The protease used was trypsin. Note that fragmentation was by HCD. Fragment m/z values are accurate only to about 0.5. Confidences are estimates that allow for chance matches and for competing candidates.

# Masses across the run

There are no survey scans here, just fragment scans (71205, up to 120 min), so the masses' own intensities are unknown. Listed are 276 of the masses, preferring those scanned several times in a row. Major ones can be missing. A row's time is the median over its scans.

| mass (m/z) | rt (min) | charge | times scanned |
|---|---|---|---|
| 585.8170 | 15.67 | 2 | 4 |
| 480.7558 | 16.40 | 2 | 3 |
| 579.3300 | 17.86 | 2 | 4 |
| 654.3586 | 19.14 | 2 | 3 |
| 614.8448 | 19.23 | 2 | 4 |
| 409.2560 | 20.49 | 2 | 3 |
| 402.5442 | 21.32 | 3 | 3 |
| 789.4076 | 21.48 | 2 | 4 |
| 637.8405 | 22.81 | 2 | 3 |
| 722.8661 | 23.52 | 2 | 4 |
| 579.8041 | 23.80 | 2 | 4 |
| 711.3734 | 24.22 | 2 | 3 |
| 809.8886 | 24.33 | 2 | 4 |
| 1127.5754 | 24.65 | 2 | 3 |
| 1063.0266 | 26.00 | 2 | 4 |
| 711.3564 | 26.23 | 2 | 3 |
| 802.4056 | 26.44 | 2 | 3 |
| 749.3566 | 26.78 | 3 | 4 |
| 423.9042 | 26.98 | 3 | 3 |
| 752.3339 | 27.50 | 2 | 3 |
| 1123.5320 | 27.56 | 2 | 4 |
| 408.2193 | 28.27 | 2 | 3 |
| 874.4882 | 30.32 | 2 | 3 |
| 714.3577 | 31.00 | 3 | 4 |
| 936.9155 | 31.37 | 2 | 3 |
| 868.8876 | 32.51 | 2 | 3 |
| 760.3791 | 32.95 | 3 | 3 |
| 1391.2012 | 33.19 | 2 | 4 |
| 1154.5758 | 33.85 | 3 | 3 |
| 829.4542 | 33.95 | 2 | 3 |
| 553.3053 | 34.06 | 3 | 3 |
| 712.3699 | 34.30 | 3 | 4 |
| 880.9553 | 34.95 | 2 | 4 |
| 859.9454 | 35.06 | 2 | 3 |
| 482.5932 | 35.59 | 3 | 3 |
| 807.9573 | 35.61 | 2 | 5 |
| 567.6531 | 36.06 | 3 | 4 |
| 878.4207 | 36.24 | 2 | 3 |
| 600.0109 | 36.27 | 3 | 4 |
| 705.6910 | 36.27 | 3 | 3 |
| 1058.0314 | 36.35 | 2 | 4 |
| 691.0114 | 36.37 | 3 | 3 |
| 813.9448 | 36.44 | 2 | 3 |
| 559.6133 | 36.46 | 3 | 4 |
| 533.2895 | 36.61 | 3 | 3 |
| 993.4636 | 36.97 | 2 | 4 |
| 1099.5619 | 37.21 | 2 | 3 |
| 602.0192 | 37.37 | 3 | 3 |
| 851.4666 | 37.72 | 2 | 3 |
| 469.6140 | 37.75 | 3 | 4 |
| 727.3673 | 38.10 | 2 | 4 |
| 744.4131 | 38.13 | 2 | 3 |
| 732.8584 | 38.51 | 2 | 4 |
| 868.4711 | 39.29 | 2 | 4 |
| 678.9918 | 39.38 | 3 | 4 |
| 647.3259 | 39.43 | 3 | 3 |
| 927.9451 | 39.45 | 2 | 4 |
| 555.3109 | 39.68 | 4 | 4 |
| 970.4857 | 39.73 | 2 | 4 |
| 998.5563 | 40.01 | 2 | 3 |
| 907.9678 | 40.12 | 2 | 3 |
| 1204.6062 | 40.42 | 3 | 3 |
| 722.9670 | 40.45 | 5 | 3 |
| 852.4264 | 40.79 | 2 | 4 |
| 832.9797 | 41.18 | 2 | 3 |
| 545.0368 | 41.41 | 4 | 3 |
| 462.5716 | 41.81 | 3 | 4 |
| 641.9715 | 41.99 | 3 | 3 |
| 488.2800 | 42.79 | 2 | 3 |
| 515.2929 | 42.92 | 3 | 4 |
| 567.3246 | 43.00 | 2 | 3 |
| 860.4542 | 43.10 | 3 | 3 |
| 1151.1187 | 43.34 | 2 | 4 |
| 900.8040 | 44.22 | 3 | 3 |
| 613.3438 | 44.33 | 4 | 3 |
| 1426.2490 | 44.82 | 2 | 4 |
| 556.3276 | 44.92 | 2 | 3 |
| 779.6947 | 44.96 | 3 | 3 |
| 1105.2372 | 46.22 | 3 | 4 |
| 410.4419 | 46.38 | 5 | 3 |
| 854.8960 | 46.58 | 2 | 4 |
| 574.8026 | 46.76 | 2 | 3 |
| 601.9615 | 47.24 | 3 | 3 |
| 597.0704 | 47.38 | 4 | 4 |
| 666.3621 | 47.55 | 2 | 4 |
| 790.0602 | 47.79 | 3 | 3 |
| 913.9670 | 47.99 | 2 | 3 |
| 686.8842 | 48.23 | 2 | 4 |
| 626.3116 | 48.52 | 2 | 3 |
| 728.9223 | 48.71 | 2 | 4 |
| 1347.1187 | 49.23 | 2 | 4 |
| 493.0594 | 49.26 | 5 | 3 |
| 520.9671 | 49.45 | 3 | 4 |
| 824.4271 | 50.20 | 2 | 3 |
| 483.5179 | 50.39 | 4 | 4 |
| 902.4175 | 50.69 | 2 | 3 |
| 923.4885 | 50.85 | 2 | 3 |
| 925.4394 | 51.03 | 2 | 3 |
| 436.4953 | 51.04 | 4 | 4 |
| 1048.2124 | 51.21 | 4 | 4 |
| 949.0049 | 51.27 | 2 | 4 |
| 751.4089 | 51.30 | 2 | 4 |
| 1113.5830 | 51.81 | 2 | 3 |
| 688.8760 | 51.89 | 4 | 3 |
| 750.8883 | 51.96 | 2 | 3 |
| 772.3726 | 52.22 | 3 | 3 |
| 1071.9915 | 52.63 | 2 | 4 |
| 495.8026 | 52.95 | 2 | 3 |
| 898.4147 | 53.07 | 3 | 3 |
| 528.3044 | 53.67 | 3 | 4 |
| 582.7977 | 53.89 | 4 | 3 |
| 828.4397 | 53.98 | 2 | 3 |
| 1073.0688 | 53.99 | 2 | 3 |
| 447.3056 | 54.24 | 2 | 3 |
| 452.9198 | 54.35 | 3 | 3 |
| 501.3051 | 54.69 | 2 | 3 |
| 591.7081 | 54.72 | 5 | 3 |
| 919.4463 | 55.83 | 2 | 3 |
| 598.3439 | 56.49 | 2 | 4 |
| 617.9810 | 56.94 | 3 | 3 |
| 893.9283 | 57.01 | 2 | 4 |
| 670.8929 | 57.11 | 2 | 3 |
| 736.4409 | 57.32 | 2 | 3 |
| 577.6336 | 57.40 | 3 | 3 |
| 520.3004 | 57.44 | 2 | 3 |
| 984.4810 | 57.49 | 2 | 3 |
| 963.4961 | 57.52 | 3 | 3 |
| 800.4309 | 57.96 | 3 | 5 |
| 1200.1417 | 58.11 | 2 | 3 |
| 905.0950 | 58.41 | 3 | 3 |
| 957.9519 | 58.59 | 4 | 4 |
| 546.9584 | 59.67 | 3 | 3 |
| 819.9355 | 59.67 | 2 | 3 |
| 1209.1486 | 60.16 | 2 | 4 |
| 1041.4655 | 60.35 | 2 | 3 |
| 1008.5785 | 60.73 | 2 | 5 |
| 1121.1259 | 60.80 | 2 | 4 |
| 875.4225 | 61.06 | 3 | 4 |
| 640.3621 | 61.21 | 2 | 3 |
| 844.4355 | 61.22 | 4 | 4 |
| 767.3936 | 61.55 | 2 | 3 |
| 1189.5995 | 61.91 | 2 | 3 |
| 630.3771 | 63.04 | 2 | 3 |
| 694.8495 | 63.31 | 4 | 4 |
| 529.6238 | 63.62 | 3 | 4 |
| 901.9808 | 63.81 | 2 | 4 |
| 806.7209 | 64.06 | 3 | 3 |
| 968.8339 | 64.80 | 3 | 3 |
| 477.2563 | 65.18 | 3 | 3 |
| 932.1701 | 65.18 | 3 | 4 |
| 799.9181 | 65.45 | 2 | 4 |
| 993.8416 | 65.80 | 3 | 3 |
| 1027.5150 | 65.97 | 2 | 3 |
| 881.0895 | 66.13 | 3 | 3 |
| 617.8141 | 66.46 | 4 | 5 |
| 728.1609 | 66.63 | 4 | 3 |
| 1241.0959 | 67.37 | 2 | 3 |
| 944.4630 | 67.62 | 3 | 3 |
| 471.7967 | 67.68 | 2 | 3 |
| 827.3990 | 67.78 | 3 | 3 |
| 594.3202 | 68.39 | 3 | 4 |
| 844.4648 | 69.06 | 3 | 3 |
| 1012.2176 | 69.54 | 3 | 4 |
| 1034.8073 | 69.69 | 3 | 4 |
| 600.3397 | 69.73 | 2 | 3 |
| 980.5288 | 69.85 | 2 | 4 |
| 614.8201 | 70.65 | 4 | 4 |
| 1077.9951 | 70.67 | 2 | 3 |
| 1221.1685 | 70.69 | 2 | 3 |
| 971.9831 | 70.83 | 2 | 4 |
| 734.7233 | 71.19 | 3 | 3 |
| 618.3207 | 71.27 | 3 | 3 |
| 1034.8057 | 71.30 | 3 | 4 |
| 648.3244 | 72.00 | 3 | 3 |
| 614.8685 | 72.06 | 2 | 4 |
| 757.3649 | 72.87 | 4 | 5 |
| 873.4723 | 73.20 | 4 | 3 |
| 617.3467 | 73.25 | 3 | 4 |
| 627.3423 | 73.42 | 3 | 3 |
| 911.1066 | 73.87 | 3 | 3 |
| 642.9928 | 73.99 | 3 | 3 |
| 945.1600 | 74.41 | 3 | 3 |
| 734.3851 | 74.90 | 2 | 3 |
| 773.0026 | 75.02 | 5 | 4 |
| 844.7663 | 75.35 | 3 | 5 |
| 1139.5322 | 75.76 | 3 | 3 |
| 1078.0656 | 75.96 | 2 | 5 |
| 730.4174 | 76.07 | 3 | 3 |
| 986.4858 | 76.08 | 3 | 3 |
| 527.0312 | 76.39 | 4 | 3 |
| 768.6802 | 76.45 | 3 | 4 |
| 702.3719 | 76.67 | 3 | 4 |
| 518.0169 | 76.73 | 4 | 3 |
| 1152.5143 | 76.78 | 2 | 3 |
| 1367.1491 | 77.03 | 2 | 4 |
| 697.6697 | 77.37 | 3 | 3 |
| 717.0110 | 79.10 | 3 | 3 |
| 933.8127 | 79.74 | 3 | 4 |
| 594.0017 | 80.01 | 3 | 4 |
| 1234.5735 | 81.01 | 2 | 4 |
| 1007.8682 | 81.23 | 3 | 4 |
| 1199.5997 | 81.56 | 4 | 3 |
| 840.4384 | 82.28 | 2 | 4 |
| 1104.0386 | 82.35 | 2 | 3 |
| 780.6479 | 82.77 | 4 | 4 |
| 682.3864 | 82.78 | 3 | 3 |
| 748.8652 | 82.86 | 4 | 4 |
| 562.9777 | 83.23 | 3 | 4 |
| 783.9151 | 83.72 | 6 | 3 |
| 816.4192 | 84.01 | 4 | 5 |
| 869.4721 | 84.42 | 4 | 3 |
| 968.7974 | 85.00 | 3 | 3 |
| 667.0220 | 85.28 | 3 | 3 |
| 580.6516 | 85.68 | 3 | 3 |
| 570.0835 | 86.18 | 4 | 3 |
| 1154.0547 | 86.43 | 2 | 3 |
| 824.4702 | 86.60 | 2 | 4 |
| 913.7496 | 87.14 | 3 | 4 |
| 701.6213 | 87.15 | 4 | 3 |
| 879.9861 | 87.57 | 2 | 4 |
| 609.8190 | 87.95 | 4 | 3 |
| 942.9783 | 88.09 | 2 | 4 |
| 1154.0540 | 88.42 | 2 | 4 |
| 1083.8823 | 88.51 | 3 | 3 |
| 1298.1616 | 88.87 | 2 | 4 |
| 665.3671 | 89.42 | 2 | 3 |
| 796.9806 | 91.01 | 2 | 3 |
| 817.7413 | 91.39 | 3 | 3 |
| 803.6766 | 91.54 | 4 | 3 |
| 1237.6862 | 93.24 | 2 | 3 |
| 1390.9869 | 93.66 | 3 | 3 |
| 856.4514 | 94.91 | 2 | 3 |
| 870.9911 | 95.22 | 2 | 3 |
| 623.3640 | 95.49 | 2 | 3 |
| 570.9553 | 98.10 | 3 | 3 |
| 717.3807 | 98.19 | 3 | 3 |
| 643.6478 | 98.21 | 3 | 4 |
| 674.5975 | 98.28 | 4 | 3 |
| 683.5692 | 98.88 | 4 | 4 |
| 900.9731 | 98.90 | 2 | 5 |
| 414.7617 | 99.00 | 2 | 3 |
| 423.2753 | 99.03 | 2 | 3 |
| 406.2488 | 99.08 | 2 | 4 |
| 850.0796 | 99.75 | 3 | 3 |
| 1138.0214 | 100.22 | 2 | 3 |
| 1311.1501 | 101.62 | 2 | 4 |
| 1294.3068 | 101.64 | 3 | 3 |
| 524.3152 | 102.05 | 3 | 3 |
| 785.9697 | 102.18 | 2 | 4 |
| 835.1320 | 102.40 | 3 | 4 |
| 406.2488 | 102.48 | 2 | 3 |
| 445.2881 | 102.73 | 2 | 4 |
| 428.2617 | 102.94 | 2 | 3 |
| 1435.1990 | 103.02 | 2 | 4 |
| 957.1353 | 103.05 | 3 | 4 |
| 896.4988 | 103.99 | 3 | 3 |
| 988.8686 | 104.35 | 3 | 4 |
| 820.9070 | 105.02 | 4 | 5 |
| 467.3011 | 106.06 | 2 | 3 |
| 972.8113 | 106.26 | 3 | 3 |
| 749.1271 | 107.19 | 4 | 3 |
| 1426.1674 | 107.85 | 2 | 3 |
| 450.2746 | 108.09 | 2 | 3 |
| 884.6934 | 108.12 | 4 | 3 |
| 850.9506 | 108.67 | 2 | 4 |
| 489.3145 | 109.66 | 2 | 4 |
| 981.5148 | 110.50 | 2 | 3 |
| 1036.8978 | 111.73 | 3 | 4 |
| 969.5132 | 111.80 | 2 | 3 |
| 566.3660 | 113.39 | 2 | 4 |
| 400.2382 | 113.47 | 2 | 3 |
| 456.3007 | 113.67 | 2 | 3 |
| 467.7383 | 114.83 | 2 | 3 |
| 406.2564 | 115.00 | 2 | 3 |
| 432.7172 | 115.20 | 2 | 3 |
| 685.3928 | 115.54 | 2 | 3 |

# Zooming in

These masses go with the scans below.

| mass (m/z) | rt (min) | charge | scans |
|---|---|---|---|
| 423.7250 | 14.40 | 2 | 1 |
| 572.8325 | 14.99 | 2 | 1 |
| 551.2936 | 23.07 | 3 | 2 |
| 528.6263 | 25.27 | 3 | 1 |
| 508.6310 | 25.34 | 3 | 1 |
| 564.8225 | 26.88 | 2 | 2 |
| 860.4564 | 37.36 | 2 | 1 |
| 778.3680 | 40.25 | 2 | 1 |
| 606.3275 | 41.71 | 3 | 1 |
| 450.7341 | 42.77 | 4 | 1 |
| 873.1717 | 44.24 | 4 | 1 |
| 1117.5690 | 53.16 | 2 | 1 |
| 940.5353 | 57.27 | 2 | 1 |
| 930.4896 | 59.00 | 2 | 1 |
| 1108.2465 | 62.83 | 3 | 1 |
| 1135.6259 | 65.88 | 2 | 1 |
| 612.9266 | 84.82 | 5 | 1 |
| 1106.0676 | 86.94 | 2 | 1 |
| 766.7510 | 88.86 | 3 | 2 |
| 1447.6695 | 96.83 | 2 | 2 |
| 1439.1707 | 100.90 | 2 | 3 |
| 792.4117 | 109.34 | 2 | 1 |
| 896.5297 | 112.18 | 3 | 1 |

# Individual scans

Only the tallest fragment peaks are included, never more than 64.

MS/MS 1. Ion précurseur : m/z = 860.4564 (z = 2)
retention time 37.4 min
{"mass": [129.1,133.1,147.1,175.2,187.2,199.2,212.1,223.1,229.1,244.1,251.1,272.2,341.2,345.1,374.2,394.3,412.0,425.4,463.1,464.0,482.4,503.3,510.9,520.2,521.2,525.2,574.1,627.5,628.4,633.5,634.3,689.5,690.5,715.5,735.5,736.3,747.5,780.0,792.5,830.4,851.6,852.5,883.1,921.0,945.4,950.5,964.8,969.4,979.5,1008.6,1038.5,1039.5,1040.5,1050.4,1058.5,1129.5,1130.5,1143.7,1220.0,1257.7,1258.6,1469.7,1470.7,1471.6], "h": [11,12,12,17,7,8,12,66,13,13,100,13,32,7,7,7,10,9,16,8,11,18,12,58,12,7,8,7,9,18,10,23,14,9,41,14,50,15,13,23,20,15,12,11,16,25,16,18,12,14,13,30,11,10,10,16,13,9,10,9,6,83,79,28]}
Potential peptides:
* HLPDKAIDVIDEAGAR (0.99)
Fragment assignments:
175.2,y1
223.1,a2
229.1,y2-NH3
251.1,b2
374.2,y4
463.1,b4
503.3,y5
574.1,b5-NH3
735.5,y14²⁺
747.5,a7
830.4,y8
851.6,p-H2O²⁺
945.4,y9
1058.5,y10
1129.5,y11
1130.5,y11 isotope
1257.7,y12
1258.6,y12 isotope
1469.7,y14
1470.7,y14 isotope

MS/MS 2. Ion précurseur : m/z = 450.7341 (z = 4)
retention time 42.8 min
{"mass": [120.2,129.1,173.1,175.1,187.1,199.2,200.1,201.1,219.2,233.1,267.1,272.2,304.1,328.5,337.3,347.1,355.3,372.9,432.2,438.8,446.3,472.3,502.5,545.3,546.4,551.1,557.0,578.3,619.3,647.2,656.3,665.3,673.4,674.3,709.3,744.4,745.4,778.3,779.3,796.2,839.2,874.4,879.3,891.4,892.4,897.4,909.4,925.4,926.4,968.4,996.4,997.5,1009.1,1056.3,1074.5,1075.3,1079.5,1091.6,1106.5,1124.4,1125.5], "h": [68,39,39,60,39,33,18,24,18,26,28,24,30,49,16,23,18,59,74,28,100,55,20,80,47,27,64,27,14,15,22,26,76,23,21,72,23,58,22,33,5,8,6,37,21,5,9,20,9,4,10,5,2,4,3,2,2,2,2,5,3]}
Potential peptides:
* MERYESLFAQLKER (0.99)
Fragment assignments:
120.2,F immonium
175.1,y1
233.1,a2
304.1,y2
337.3,y5²⁺
355.3,b5²⁺
372.9,y6²⁺
432.2,y3
545.3,y4
557.0,y13³⁺
619.3,b10-H2O²⁺
656.3,y5-NH3
673.4,y5
674.3,y5 isotope
709.3,b5
744.4,y6
745.4,y6 isotope
778.3,b6-H2O
796.2,b6
891.4,y7
892.4,y7 isotope
909.4,b7
1056.3,b8
1074.5,y9-NH3
1091.6,y9

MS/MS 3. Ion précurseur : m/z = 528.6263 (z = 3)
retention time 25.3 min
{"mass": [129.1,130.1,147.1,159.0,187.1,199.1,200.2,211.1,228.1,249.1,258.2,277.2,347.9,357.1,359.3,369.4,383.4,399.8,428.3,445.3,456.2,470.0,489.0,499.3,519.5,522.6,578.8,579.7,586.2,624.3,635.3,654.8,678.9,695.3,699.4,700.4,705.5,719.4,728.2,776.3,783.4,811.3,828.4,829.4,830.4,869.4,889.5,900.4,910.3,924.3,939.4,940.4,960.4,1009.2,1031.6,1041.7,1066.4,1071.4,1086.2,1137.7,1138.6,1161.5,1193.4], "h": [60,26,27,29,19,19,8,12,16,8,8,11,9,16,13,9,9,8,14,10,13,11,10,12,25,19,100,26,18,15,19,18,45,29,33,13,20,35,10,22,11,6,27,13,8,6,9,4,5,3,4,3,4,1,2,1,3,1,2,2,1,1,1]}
Potential peptides:
* AREVPAAIQK(ac)AMEK (0.45)
Fragment assignments:
129.1,y1-H2O
147.1,y1
211.1,b2-NH3
228.1,b2
258.2,y2-H2O
277.2,b5²⁺
357.1,b3
428.3,a4
445.3,y7²⁺
456.2,b4
522.6,p-H2O³⁺
624.3,b6
654.8,b12²⁺
678.9,y12²⁺
695.3,b7
719.4,b13²⁺
776.3,y6
889.5,y7
960.4,y8
1031.6,y9

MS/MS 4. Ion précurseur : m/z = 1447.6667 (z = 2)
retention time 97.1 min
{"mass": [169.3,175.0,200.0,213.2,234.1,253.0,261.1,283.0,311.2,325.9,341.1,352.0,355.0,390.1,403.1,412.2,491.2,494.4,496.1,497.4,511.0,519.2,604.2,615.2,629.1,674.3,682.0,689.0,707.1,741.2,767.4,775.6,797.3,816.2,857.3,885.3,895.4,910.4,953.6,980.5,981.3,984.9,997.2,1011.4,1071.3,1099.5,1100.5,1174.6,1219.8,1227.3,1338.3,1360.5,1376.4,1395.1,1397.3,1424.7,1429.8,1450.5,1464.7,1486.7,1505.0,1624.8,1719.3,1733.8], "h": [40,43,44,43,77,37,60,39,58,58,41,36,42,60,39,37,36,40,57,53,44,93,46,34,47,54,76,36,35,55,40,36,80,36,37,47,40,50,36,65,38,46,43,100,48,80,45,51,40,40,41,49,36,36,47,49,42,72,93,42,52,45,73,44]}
Potential peptides:
* LM(ox)EEISYDASDLSGQN(deam)ITIDADYVSK (0.55)
* LM(ox)EEISYDASDLSGQ(deam)NITIDADYVSK (0.15)
* LM(ox)EEISYDASDLSGQNITIDADYVSK picked at isotope +1 (0.15)
Deamidation and a 13C precursor both add about 1 Da.
Fragment assignments under the best match:
234.1,y2
261.1,b2
390.1,b3
491.2,a4
496.1,y4
519.2,b4
797.3,y7
910.4,y8
1011.4,y9
1424.7,y13
1624.8,y15

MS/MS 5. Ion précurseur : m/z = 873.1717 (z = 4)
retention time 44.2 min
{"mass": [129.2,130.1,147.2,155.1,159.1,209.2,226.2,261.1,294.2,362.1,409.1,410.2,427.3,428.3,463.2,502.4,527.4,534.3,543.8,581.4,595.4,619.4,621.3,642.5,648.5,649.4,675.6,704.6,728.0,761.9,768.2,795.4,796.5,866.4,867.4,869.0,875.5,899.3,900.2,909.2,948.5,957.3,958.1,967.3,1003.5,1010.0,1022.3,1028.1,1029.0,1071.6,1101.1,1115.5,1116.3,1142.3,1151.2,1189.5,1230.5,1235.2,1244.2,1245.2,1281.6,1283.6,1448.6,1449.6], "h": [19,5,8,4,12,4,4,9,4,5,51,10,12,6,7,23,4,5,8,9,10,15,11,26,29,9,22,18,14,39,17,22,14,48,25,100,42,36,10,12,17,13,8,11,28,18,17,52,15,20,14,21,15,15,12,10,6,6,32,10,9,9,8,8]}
Potential peptides:
* RHDPDEADRALQSHLNSVSATWHAFGQTTNK (0.99)
Fragment assignments:
147.2,y1
159.1,W immonium
261.1,y2
294.2,b2
362.1,y3
409.1,b3
410.2,b3 isotope
463.2,y4
502.4,y9²⁺
581.4,b15³⁺
595.4,y10²⁺
619.4,b16³⁺
621.3,b5
648.5,y6 or b17³⁺
795.4,y7
796.5,y7 isotope
866.4,y8
867.4,y8 isotope
869.0,p-H2O⁴⁺
899.3,b24³⁺
948.5,b25³⁺
957.3,y26³⁺
967.3,b26³⁺
1003.5,y9
1010.0,b27³⁺
1028.1,y28³⁺
1115.5,b30³⁺
1151.2,b21²⁺
1189.5,y10
1235.2,b22-H2O²⁺
1244.2,b22²⁺
1448.6,y13
1449.6,y13 isotope

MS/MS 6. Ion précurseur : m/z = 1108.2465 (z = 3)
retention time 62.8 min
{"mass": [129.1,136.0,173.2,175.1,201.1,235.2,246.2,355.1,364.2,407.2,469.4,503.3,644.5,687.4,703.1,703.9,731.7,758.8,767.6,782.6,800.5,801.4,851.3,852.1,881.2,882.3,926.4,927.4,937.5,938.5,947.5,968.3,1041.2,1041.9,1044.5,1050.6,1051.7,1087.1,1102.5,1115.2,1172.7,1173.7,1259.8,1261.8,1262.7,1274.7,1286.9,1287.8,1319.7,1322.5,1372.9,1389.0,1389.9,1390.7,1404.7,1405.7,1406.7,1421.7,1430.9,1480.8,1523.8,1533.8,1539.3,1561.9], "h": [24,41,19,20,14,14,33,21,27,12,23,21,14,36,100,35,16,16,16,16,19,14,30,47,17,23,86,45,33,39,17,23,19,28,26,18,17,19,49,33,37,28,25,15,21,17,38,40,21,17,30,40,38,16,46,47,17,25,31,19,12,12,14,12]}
Potential peptides:
* SLYVDTAPMRGQIQDIEPEQIHLAIKEAR picked at isotope +1 (0.85)
Fragment assignments:
136.0,Y immonium
173.2,a2
175.1,y1
201.1,b2
246.2,y2
364.2,b3
469.4,y8²⁺
503.3,y4
687.4,y6
703.1,y12²⁺
767.6,y13²⁺
800.5,y7
937.5,y8
1041.2,y27³⁺
1050.6,y9
1172.7,y20²⁺
1261.8,b22²⁺
1286.9,y22²⁺
1319.7,b12
1322.5,y23²⁺
1372.9,y24²⁺
1404.7,y12
1405.7,y12 isotope
1421.7,y25-NH3²⁺ or y25-H2O²⁺
1533.8,y13

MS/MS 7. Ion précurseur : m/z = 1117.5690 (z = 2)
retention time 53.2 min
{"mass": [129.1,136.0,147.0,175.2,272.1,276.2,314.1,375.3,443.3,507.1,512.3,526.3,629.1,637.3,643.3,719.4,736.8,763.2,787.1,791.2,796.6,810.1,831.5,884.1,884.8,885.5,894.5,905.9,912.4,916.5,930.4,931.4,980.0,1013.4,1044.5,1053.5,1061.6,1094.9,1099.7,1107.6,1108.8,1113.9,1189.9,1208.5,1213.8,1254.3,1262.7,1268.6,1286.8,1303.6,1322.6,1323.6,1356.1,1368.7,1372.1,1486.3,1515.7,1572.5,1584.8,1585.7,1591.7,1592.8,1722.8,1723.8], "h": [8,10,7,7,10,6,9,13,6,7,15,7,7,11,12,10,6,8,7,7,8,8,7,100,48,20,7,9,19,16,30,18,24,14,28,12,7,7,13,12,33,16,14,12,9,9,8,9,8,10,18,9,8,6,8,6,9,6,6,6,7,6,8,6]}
Potential peptides:
* RDATFKPDYLDGLVMHVEK (0.99)
Fragment assignments:
136.0,Y immonium
147.0,y1
272.1,b2
276.2,y2
375.3,y3
512.3,y4
643.3,y5
719.4,b6
796.6,b14²⁺
894.5,y8-H2O
912.4,y8
930.4,b16²⁺
931.4,b8
980.0,b17²⁺
1044.5,b18²⁺
1108.8,p-H2O²⁺
1303.6,y11
1322.6,b11
1323.6,b11 isotope
1515.7,y13
1591.7,b14
1592.8,b14 isotope
1722.8,b15
1723.8,b15 isotope

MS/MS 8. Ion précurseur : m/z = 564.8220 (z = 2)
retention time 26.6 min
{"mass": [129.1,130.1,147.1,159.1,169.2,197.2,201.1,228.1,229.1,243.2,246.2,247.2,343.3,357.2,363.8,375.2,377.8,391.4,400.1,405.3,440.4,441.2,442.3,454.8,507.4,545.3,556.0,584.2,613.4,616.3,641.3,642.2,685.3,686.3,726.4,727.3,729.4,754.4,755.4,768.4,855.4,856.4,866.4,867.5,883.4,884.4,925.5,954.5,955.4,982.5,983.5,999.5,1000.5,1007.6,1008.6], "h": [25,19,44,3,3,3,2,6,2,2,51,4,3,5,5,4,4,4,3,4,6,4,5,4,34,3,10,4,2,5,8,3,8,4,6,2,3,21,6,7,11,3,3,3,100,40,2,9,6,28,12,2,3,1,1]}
Potential peptides:
* DAGRIAGLEVK (0.99)
Fragment assignments:
129.1,y1-H2O
147.1,y1
159.1,a2
228.1,y2-H2O
246.2,y2
357.2,y3-H2O
375.2,y3
400.1,b4
507.4,y10²⁺
545.3,y5
556.0,p-H2O²⁺
584.2,b6
613.4,a7
616.3,y6
641.3,b7
642.2,b7 isotope
726.4,a8
729.4,y7
754.4,b8
755.4,b8 isotope
855.4,a9
866.4,b9-NH3
883.4,b9
884.4,b9 isotope
925.5,y9-NH3
954.5,a10
982.5,b10
983.5,b10 isotope

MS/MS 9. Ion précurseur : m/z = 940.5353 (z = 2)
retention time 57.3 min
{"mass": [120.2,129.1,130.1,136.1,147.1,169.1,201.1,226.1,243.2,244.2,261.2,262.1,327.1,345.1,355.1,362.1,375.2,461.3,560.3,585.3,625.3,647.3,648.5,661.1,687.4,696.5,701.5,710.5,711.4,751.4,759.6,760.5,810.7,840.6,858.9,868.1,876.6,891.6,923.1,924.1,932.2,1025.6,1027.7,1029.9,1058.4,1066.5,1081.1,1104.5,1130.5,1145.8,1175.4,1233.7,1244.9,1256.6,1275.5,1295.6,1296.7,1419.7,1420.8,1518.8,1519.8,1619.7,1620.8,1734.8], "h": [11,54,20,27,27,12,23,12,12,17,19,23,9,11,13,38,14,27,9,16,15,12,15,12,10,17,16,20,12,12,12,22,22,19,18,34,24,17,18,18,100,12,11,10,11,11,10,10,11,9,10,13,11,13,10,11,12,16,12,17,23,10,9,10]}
Potential peptides:
* KILDDLRHLESVVTNK (0.99)
Fragment assignments:
129.1,y1-H2O
147.1,y1
243.2,y2-H2O
244.2,y2-NH3
261.2,y2
345.1,y3-NH3
362.1,y3
461.3,y4
560.3,y5
585.3,b5
647.3,y6
648.5,y11²⁺
661.1,b11²⁺
710.5,b12²⁺
810.7,b14²⁺
876.6,y15²⁺
1233.7,b10
1295.6,y11
1419.7,b12
1420.8,b12 isotope
1518.8,b13

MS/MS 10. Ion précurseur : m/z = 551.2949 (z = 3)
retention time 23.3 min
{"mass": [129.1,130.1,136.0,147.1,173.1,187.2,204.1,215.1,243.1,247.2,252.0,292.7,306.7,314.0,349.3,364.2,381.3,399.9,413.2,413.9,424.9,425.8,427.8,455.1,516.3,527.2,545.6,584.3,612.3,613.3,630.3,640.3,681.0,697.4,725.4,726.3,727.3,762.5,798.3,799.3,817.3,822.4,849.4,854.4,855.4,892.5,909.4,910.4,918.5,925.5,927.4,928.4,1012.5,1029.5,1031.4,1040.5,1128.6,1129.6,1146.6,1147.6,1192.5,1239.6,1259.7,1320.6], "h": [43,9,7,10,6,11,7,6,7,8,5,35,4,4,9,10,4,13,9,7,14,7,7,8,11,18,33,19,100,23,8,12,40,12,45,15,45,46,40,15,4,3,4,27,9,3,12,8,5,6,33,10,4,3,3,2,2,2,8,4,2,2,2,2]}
Potential peptides:
* AIRDGVIEASINHEK (0.90)
Fragment assignments:
129.1,y1-H2O
147.1,y1
306.7,b6²⁺
364.2,y6²⁺
399.9,y7²⁺
413.2,y3
427.8,b8²⁺
527.2,y4
545.6,p-H2O³⁺
584.3,a6
612.3,b6
613.3,b6 isotope
640.3,y5
697.4,a7
725.4,b7
726.3,b7 isotope
727.3,y6
798.3,y7
799.3,y7 isotope
854.4,b8
855.4,b8 isotope
909.4,y8-H2O
910.4,y8-H2O isotope
925.5,b9
927.4,y8
928.4,y8 isotope
1012.5,b10
1040.5,y9
1239.6,b12

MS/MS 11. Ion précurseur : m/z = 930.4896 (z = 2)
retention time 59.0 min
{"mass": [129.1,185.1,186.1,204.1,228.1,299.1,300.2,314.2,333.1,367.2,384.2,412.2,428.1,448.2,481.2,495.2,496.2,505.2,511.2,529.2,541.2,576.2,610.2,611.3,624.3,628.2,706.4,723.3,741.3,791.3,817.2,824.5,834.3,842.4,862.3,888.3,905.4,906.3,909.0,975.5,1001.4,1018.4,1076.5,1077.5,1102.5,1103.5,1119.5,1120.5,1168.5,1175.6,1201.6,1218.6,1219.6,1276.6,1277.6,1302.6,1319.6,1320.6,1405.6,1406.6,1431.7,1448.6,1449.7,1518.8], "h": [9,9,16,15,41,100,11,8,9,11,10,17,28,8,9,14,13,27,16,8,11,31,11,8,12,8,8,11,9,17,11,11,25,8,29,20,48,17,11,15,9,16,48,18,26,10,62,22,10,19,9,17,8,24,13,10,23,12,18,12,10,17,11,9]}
Potential peptides:
* INALETVTIASK(carb)AGDEGK (0.90)
Fragment assignments:
186.1,y2-H2O
204.1,y2
228.1,b2
299.1,b3
333.1,y3
384.2,a4
412.2,b4
448.2,y4
505.2,y5
541.2,b5
576.2,y6
610.2,y12²⁺
624.3,b6-H2O
723.3,b7-H2O
741.3,b7
817.2,y8-NH3 or y16²⁺
824.5,b8-H2O
834.3,y8
842.4,b8
888.3,y9-NH3
905.4,y9
906.3,y9 isotope
1018.4,y10
1102.5,y11-NH3
1103.5,y11-NH3 isotope
1119.5,y11
1120.5,y11 isotope
1218.6,y12
1219.6,y12 isotope
1302.6,y13-NH3
1319.6,y13
1320.6,y13 isotope
1448.6,y14
1449.7,y14 isotope

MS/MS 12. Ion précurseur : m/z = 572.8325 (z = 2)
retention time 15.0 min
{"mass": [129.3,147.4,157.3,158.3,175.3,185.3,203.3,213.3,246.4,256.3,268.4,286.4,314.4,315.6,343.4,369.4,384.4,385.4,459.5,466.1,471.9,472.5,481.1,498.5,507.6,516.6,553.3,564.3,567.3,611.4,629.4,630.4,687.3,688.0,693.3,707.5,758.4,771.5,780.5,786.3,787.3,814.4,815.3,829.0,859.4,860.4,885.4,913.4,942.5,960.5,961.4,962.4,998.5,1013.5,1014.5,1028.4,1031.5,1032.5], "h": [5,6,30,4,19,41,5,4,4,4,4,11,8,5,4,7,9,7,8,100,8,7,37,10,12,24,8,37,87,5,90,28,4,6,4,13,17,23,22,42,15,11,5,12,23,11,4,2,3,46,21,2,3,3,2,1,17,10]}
Potential peptides:
* IATTEPGTKVK (0.99)
Fragment assignments:
157.3,a2
185.3,b2
286.4,b3
481.1,y9²⁺
611.4,y6-H2O
629.4,y6
630.4,y6 isotope
758.4,y7
771.5,b8
859.4,y8
860.4,y8 isotope
942.5,y9-H2O
960.5,y9
961.4,y9 isotope
998.5,b10
1013.5,y10-H2O
1031.5,y10
1032.5,y10 isotope

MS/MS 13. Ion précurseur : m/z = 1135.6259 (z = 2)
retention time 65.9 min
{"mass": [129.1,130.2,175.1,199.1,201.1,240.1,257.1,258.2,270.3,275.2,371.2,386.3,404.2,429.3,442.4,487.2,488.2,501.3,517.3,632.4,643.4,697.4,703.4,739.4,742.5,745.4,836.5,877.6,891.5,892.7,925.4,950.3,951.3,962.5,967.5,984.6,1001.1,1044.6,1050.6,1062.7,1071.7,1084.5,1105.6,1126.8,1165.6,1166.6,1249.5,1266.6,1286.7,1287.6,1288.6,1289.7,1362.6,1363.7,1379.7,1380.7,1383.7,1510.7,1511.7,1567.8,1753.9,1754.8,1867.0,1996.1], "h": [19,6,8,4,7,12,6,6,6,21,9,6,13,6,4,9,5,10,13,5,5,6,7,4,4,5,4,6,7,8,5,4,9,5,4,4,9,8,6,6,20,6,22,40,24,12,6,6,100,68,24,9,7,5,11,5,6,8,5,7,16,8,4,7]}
Potential peptides:
* GLVTPVLRDVDTLGMADIEKK (0.99)
Fragment assignments:
129.1,y1-H2O
257.1,y2-H2O
270.3,b3
275.2,y2
371.2,b4
386.3,y3-H2O
404.2,y3
517.3,y4
632.4,y5
703.4,y6
836.5,b8
877.6,b17²⁺
891.5,y8
1001.1,y18²⁺
1050.6,b10
1062.7,b20²⁺
1105.6,y10
1126.8,p-H2O²⁺
1165.6,b11
1166.6,b11 isotope
1266.6,b12
1379.7,b13
1380.7,b13 isotope
1567.8,b15
1753.9,b17
1754.8,b17 isotope
1867.0,b18
1996.1,b19

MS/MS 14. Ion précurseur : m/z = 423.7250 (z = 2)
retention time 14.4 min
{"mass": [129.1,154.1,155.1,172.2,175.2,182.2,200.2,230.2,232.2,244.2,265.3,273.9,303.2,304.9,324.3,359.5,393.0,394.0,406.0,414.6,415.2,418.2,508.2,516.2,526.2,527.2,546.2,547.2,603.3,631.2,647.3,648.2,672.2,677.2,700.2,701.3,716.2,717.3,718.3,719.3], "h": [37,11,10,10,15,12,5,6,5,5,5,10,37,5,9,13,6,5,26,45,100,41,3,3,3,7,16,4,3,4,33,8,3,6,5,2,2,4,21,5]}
Potential peptides:
* QATKDAGR (0.99)
Fragment assignments:
172.2,a2
175.2,y1
182.2,b2-H2O
200.2,b2
232.2,y2
273.9,y5²⁺
303.2,y3
324.3,y6²⁺
414.6,p-H2O²⁺
418.2,y4
516.2,a5
526.2,b5-H2O
527.2,b5-NH3
546.2,y5
547.2,y5 isotope
647.3,y6
648.2,y6 isotope
672.2,b7
700.2,y7-H2O
718.3,y7
719.3,y7 isotope

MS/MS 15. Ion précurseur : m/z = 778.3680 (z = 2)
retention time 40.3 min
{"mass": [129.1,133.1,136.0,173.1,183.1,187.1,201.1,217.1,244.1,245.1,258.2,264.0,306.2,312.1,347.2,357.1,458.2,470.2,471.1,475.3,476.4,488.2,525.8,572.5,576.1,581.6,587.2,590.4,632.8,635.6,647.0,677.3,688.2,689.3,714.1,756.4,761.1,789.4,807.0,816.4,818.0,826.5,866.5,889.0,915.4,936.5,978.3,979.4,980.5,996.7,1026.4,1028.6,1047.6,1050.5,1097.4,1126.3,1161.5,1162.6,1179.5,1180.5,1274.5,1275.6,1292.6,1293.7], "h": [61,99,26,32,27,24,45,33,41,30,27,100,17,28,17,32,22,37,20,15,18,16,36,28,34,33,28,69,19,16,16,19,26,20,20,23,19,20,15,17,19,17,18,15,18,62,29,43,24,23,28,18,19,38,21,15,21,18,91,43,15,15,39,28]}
Potential peptides:
* VTEKETTFNELMN (0.99)
Fragment assignments:
133.1,y1
173.1,a2
183.1,b2-H2O
201.1,b2
264.0,y2
312.1,b3-H2O
458.2,b4
488.2,y4-H2O
525.8,b9²⁺
587.2,b5
590.4,b10²⁺
647.0,b11²⁺
688.2,b6
789.4,b7
936.5,b8
1050.5,b9
1161.5,b10-H2O
1179.5,b10
1180.5,b10 isotope
1292.6,b11
1293.7,b11 isotope

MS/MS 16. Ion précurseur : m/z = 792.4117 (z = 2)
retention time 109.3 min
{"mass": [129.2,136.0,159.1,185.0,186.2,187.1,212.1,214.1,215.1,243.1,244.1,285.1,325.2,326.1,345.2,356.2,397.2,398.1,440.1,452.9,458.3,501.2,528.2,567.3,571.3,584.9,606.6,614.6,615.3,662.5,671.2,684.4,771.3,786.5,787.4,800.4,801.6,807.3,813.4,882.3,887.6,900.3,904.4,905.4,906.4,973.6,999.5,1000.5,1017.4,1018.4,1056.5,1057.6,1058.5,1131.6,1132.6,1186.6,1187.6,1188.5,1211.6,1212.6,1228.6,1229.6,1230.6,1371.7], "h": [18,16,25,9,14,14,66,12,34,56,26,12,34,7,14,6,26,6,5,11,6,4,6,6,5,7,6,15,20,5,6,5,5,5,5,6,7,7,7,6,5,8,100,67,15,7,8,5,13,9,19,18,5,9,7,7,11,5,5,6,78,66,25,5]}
Potential peptides:
* (pyro)-QVWMGGEELILTPK (0.90)
Fragment assignments:
129.2,y1-H2O
159.1,W immonium
345.2,y3
397.2,b3
398.1,b3 isotope
440.1,y4-H2O
458.3,y4
528.2,b4
567.3,b5-H2O
571.3,y5
684.4,y6
771.3,b7
813.4,y7
882.3,b8-H2O
900.3,b8
999.5,y9
1000.5,y9 isotope
1056.5,y10
1187.6,y11
1188.5,y11 isotope
1211.6,a11

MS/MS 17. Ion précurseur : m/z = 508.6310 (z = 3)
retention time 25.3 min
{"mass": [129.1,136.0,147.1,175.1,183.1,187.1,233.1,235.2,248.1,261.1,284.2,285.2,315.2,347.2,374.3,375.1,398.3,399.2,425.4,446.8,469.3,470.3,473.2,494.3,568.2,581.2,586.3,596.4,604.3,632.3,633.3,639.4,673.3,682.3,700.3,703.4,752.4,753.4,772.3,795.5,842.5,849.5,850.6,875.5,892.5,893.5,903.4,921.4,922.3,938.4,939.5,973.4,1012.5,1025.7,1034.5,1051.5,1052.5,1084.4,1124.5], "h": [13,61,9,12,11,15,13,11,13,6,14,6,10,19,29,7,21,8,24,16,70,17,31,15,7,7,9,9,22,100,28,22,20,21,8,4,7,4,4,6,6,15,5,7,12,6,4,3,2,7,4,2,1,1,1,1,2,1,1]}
Potential peptides:
* RQLAYPINK(carb)LHK (0.85)
Fragment assignments:
129.1,a1 or y1-H2O
136.0,Y immonium
147.1,y1
235.2,b4²⁺
284.2,y2
398.3,b3 or y6²⁺
446.8,y7²⁺
469.3,b4
470.3,b4 isotope
568.2,y4
604.3,a5
632.3,b5
633.3,b5 isotope
682.3,y5
795.5,y6
842.5,b7
875.5,y7-NH3
892.5,y7
893.5,y7 isotope
938.4,b8-H2O

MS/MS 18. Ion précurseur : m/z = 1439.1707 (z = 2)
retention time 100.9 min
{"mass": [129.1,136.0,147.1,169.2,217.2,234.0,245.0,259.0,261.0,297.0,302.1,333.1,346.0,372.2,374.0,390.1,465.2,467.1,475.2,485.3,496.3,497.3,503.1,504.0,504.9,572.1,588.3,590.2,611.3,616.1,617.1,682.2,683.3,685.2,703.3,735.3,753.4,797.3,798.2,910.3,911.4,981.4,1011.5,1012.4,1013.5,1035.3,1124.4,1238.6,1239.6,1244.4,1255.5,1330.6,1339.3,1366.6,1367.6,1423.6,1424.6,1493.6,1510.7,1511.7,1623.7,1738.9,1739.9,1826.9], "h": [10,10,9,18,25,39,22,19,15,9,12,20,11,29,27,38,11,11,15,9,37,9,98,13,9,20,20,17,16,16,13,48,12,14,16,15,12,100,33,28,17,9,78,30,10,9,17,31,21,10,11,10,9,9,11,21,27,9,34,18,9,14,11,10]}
Potential peptides:
* LMEEISYDASDLSGQNITIDADYVSK (0.99)
Fragment assignments:
129.1,y1-H2O
136.0,Y immonium
147.1,y1
217.2,a2 or y2-NH3
234.0,y2
245.0,b2
333.1,y3
346.0,a3
374.0,b3
475.2,a4
496.3,y4
497.3,y4 isotope
503.1,b4
504.0,b4 isotope
588.3,a5
611.3,y5
616.1,b5
682.2,y6
683.3,y6 isotope
685.2,b6-H2O
703.3,b6
797.3,y7
798.2,y7 isotope
910.3,y8
911.4,y8 isotope
981.4,b8
1011.5,y9
1012.4,y9 isotope
1035.3,b9-NH3
1124.4,y10
1238.6,y11
1239.6,y11 isotope
1366.6,y12
1367.6,b12
1423.6,y13
1493.6,b14-H2O or y14-NH3
1510.7,y14
1511.7,y14 isotope
1623.7,y15

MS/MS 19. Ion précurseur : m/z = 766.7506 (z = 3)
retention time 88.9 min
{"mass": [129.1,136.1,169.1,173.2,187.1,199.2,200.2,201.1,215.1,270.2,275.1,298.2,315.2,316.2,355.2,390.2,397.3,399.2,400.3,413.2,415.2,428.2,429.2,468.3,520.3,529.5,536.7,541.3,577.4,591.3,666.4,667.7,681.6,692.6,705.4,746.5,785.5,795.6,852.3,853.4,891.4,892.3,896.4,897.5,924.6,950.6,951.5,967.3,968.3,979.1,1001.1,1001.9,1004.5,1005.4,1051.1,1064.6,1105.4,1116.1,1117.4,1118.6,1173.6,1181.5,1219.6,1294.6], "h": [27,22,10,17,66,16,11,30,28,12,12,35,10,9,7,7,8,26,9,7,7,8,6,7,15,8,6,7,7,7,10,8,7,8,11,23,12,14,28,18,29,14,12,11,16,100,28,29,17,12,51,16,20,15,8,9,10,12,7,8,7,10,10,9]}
Against scan 13, this peptide measures about 27.99 Da heavier. Recurring here: that scan's y2 and y18²⁺. Shifted by that mass: that scan's b3 to 298.2, b4 to 399.2, b12 to 1294.6.
Potential peptides:
* (fo)-GLVTPVLRDVDTLGMADIEKK (0.85)
Fragment assignments:
129.1,y1-H2O
199.2,b2
270.2,a3
275.1,y2
298.2,b3
399.2,b4
400.3,b4 isotope
468.3,a5
577.4,b6-H2O
667.7,y18³⁺
852.3,y15²⁺
891.4,y8 or b17²⁺
950.6,y17²⁺
1001.1,y18²⁺
1004.5,y9
1005.4,y9 isotope
1294.6,b12

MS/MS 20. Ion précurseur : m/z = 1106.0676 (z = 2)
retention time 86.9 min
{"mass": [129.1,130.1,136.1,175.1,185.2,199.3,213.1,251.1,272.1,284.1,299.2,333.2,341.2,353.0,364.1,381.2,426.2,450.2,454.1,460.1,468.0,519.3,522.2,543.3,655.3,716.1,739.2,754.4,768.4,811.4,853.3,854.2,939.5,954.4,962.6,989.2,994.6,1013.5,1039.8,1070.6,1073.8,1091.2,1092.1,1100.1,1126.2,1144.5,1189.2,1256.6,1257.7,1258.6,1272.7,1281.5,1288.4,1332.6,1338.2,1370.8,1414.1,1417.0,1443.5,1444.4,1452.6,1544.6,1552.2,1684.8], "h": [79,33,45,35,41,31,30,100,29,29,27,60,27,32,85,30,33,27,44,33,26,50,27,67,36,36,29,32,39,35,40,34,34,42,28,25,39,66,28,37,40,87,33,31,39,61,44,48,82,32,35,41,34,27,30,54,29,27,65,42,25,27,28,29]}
Potential peptides:
* LHLYQIWIMPEEN(deam)GITPR (0.95)
Fragment assignments:
136.1,Y immonium
175.1,y1
251.1,b2
272.1,y2
364.1,b3
543.3,y5
655.3,b5
768.4,b6
954.4,b7
1013.5,y9
1144.5,y10
1257.7,y11
1258.6,y11 isotope
1443.5,y12
1444.4,y12 isotope
1684.8,y14

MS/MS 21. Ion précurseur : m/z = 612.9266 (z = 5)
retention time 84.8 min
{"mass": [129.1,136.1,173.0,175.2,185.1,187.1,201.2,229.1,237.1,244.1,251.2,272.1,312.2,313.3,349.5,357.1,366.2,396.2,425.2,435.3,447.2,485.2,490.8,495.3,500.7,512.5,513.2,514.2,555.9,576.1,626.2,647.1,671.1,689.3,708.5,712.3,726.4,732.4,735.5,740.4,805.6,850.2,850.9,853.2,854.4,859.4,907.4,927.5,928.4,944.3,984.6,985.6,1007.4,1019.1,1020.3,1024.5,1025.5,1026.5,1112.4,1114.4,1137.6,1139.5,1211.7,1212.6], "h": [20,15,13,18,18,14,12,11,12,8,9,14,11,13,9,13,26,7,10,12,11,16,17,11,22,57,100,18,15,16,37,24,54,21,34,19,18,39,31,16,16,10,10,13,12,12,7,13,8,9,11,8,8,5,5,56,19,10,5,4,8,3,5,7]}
Potential peptides:
* (fo)-HAEFLAQDDGVIHLLHVLPGSASLSLHR (0.85)
Fragment assignments:
175.2,y1
237.1,b2
312.2,y2
366.2,b3
425.2,y3
485.2,a4
495.3,y4-NH3 or b4-H2O
512.5,y4
513.2,b4
514.2,b4 isotope
626.2,b5
712.3,y6
927.5,y9
928.4,y9 isotope
1007.4,y10-NH3
1019.1,b18²⁺
1024.5,y10
1025.5,y10 isotope
1112.4,b10
1137.6,y11
1139.5,b21²⁺
1211.7,b11

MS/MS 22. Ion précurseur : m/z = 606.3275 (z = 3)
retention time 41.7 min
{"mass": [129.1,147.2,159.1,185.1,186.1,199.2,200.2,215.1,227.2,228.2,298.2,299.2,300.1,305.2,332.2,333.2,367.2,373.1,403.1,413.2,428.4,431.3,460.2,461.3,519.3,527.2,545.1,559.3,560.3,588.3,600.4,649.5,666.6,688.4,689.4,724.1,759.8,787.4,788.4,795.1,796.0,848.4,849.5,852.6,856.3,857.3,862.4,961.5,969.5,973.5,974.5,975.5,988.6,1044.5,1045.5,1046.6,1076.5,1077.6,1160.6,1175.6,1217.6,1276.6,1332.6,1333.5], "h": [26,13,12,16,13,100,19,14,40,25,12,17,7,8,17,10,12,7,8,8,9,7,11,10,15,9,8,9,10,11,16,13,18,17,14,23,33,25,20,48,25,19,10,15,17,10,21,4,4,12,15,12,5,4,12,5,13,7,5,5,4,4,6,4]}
Relative to scan 11, this peptide measures about 43.00 Da lighter. Recurring here: that scan's b3. Shifted by that mass, divided by the ion's charge: that scan's y9 to 862.4, y11 to 1076.5, y12 to 1175.6, y12²⁺ to 588.3, y13 to 1276.6.
Potential peptides:
* INALETVTIASKAGDEGK (0.99)
Fragment assignments:
129.1,y1-H2O
147.2,y1
299.2,b3
431.3,y4-NH3
588.3,y12²⁺
600.4,p-H2O³⁺
759.8,y15²⁺
795.1,y16²⁺
852.6,y17²⁺
862.4,y9
1076.5,y11
1077.6,y11 isotope
1175.6,y12
1276.6,y13

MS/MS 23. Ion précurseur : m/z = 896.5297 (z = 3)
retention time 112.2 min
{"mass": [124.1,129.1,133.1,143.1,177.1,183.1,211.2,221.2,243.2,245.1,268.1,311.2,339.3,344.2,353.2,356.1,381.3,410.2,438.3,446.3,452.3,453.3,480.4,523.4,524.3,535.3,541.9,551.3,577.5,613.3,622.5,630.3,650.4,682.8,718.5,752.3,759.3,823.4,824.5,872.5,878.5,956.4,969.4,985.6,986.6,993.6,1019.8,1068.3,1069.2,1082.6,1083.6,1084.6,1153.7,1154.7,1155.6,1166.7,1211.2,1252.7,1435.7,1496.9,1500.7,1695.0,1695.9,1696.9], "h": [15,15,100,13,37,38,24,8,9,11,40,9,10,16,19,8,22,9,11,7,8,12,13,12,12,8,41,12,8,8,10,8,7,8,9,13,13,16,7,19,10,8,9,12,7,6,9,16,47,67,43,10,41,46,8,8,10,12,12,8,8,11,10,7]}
Potential peptides:
* GLPLGLVTNKPTPFVAPLLEALDIAK (0.99)
Fragment assignments:
129.1,y1-H2O
143.1,a2
268.1,b3
353.2,a4
381.3,b4
438.3,b5
446.3,y4
523.4,a6
541.9,y10²⁺
551.3,b6
577.5,y11²⁺
613.3,y6-NH3
622.5,a7
630.3,y6
650.4,b7
718.5,b14²⁺
759.3,y7
872.5,y8
969.4,y18²⁺
985.6,y9
986.6,y9 isotope
993.6,b10
1019.8,y19²⁺
1069.2,y20²⁺
1082.6,y10
1083.6,y10 isotope
1153.7,y11
1252.7,y12
1435.7,b14
1496.9,y14
1695.0,y16
1695.9,y16 isotope

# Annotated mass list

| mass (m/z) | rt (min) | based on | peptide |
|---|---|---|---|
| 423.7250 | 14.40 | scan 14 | QATKDAGR |
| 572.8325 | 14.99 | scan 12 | IATTEPGTKVK |
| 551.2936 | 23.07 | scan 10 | AIRDGVIEASINHEK |
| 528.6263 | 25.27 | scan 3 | AREVPAAIQK(ac)AMEK (only a guess) |
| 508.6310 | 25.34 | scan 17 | RQLAYPINK(carb)LHK |
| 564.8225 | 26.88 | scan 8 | DAGRIAGLEVK |
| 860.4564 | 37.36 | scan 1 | HLPDKAIDVIDEAGAR |
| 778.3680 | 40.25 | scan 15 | VTEKETTFNELMN |
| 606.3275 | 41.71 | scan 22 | INALETVTIASKAGDEGK |
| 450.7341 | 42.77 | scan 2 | MERYESLFAQLKER |
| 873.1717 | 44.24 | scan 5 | RHDPDEADRALQSHLNSVSATWHAFGQTTNK |
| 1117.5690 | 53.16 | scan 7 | RDATFKPDYLDGLVMHVEK |
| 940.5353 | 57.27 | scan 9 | KILDDLRHLESVVTNK |
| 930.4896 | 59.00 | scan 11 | INALETVTIASK(carb)AGDEGK |
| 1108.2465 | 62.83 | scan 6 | SLYVDTAPMRGQIQDIEPEQIHLAIKEAR picked at isotope +1 |
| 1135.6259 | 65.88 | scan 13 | GLVTPVLRDVDTLGMADIEKK |
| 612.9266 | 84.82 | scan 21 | (fo)-HAEFLAQDDGVIHLLHVLPGSASLSLHR |
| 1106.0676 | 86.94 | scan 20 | LHLYQIWIMPEEN(deam)GITPR |
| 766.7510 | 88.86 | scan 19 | (fo)-GLVTPVLRDVDTLGMADIEKK |
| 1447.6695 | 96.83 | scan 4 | LM(ox)EEISYDASDLSGQN(deam)ITIDADYVSK (uncertain) |
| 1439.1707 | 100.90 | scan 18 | LMEEISYDASDLSGQNITIDADYVSK |
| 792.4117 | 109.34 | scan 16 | (pyro)-QVWMGGEELILTPK |
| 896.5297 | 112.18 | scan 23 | GLPLGLVTNKPTPFVAPLLEALDIAK |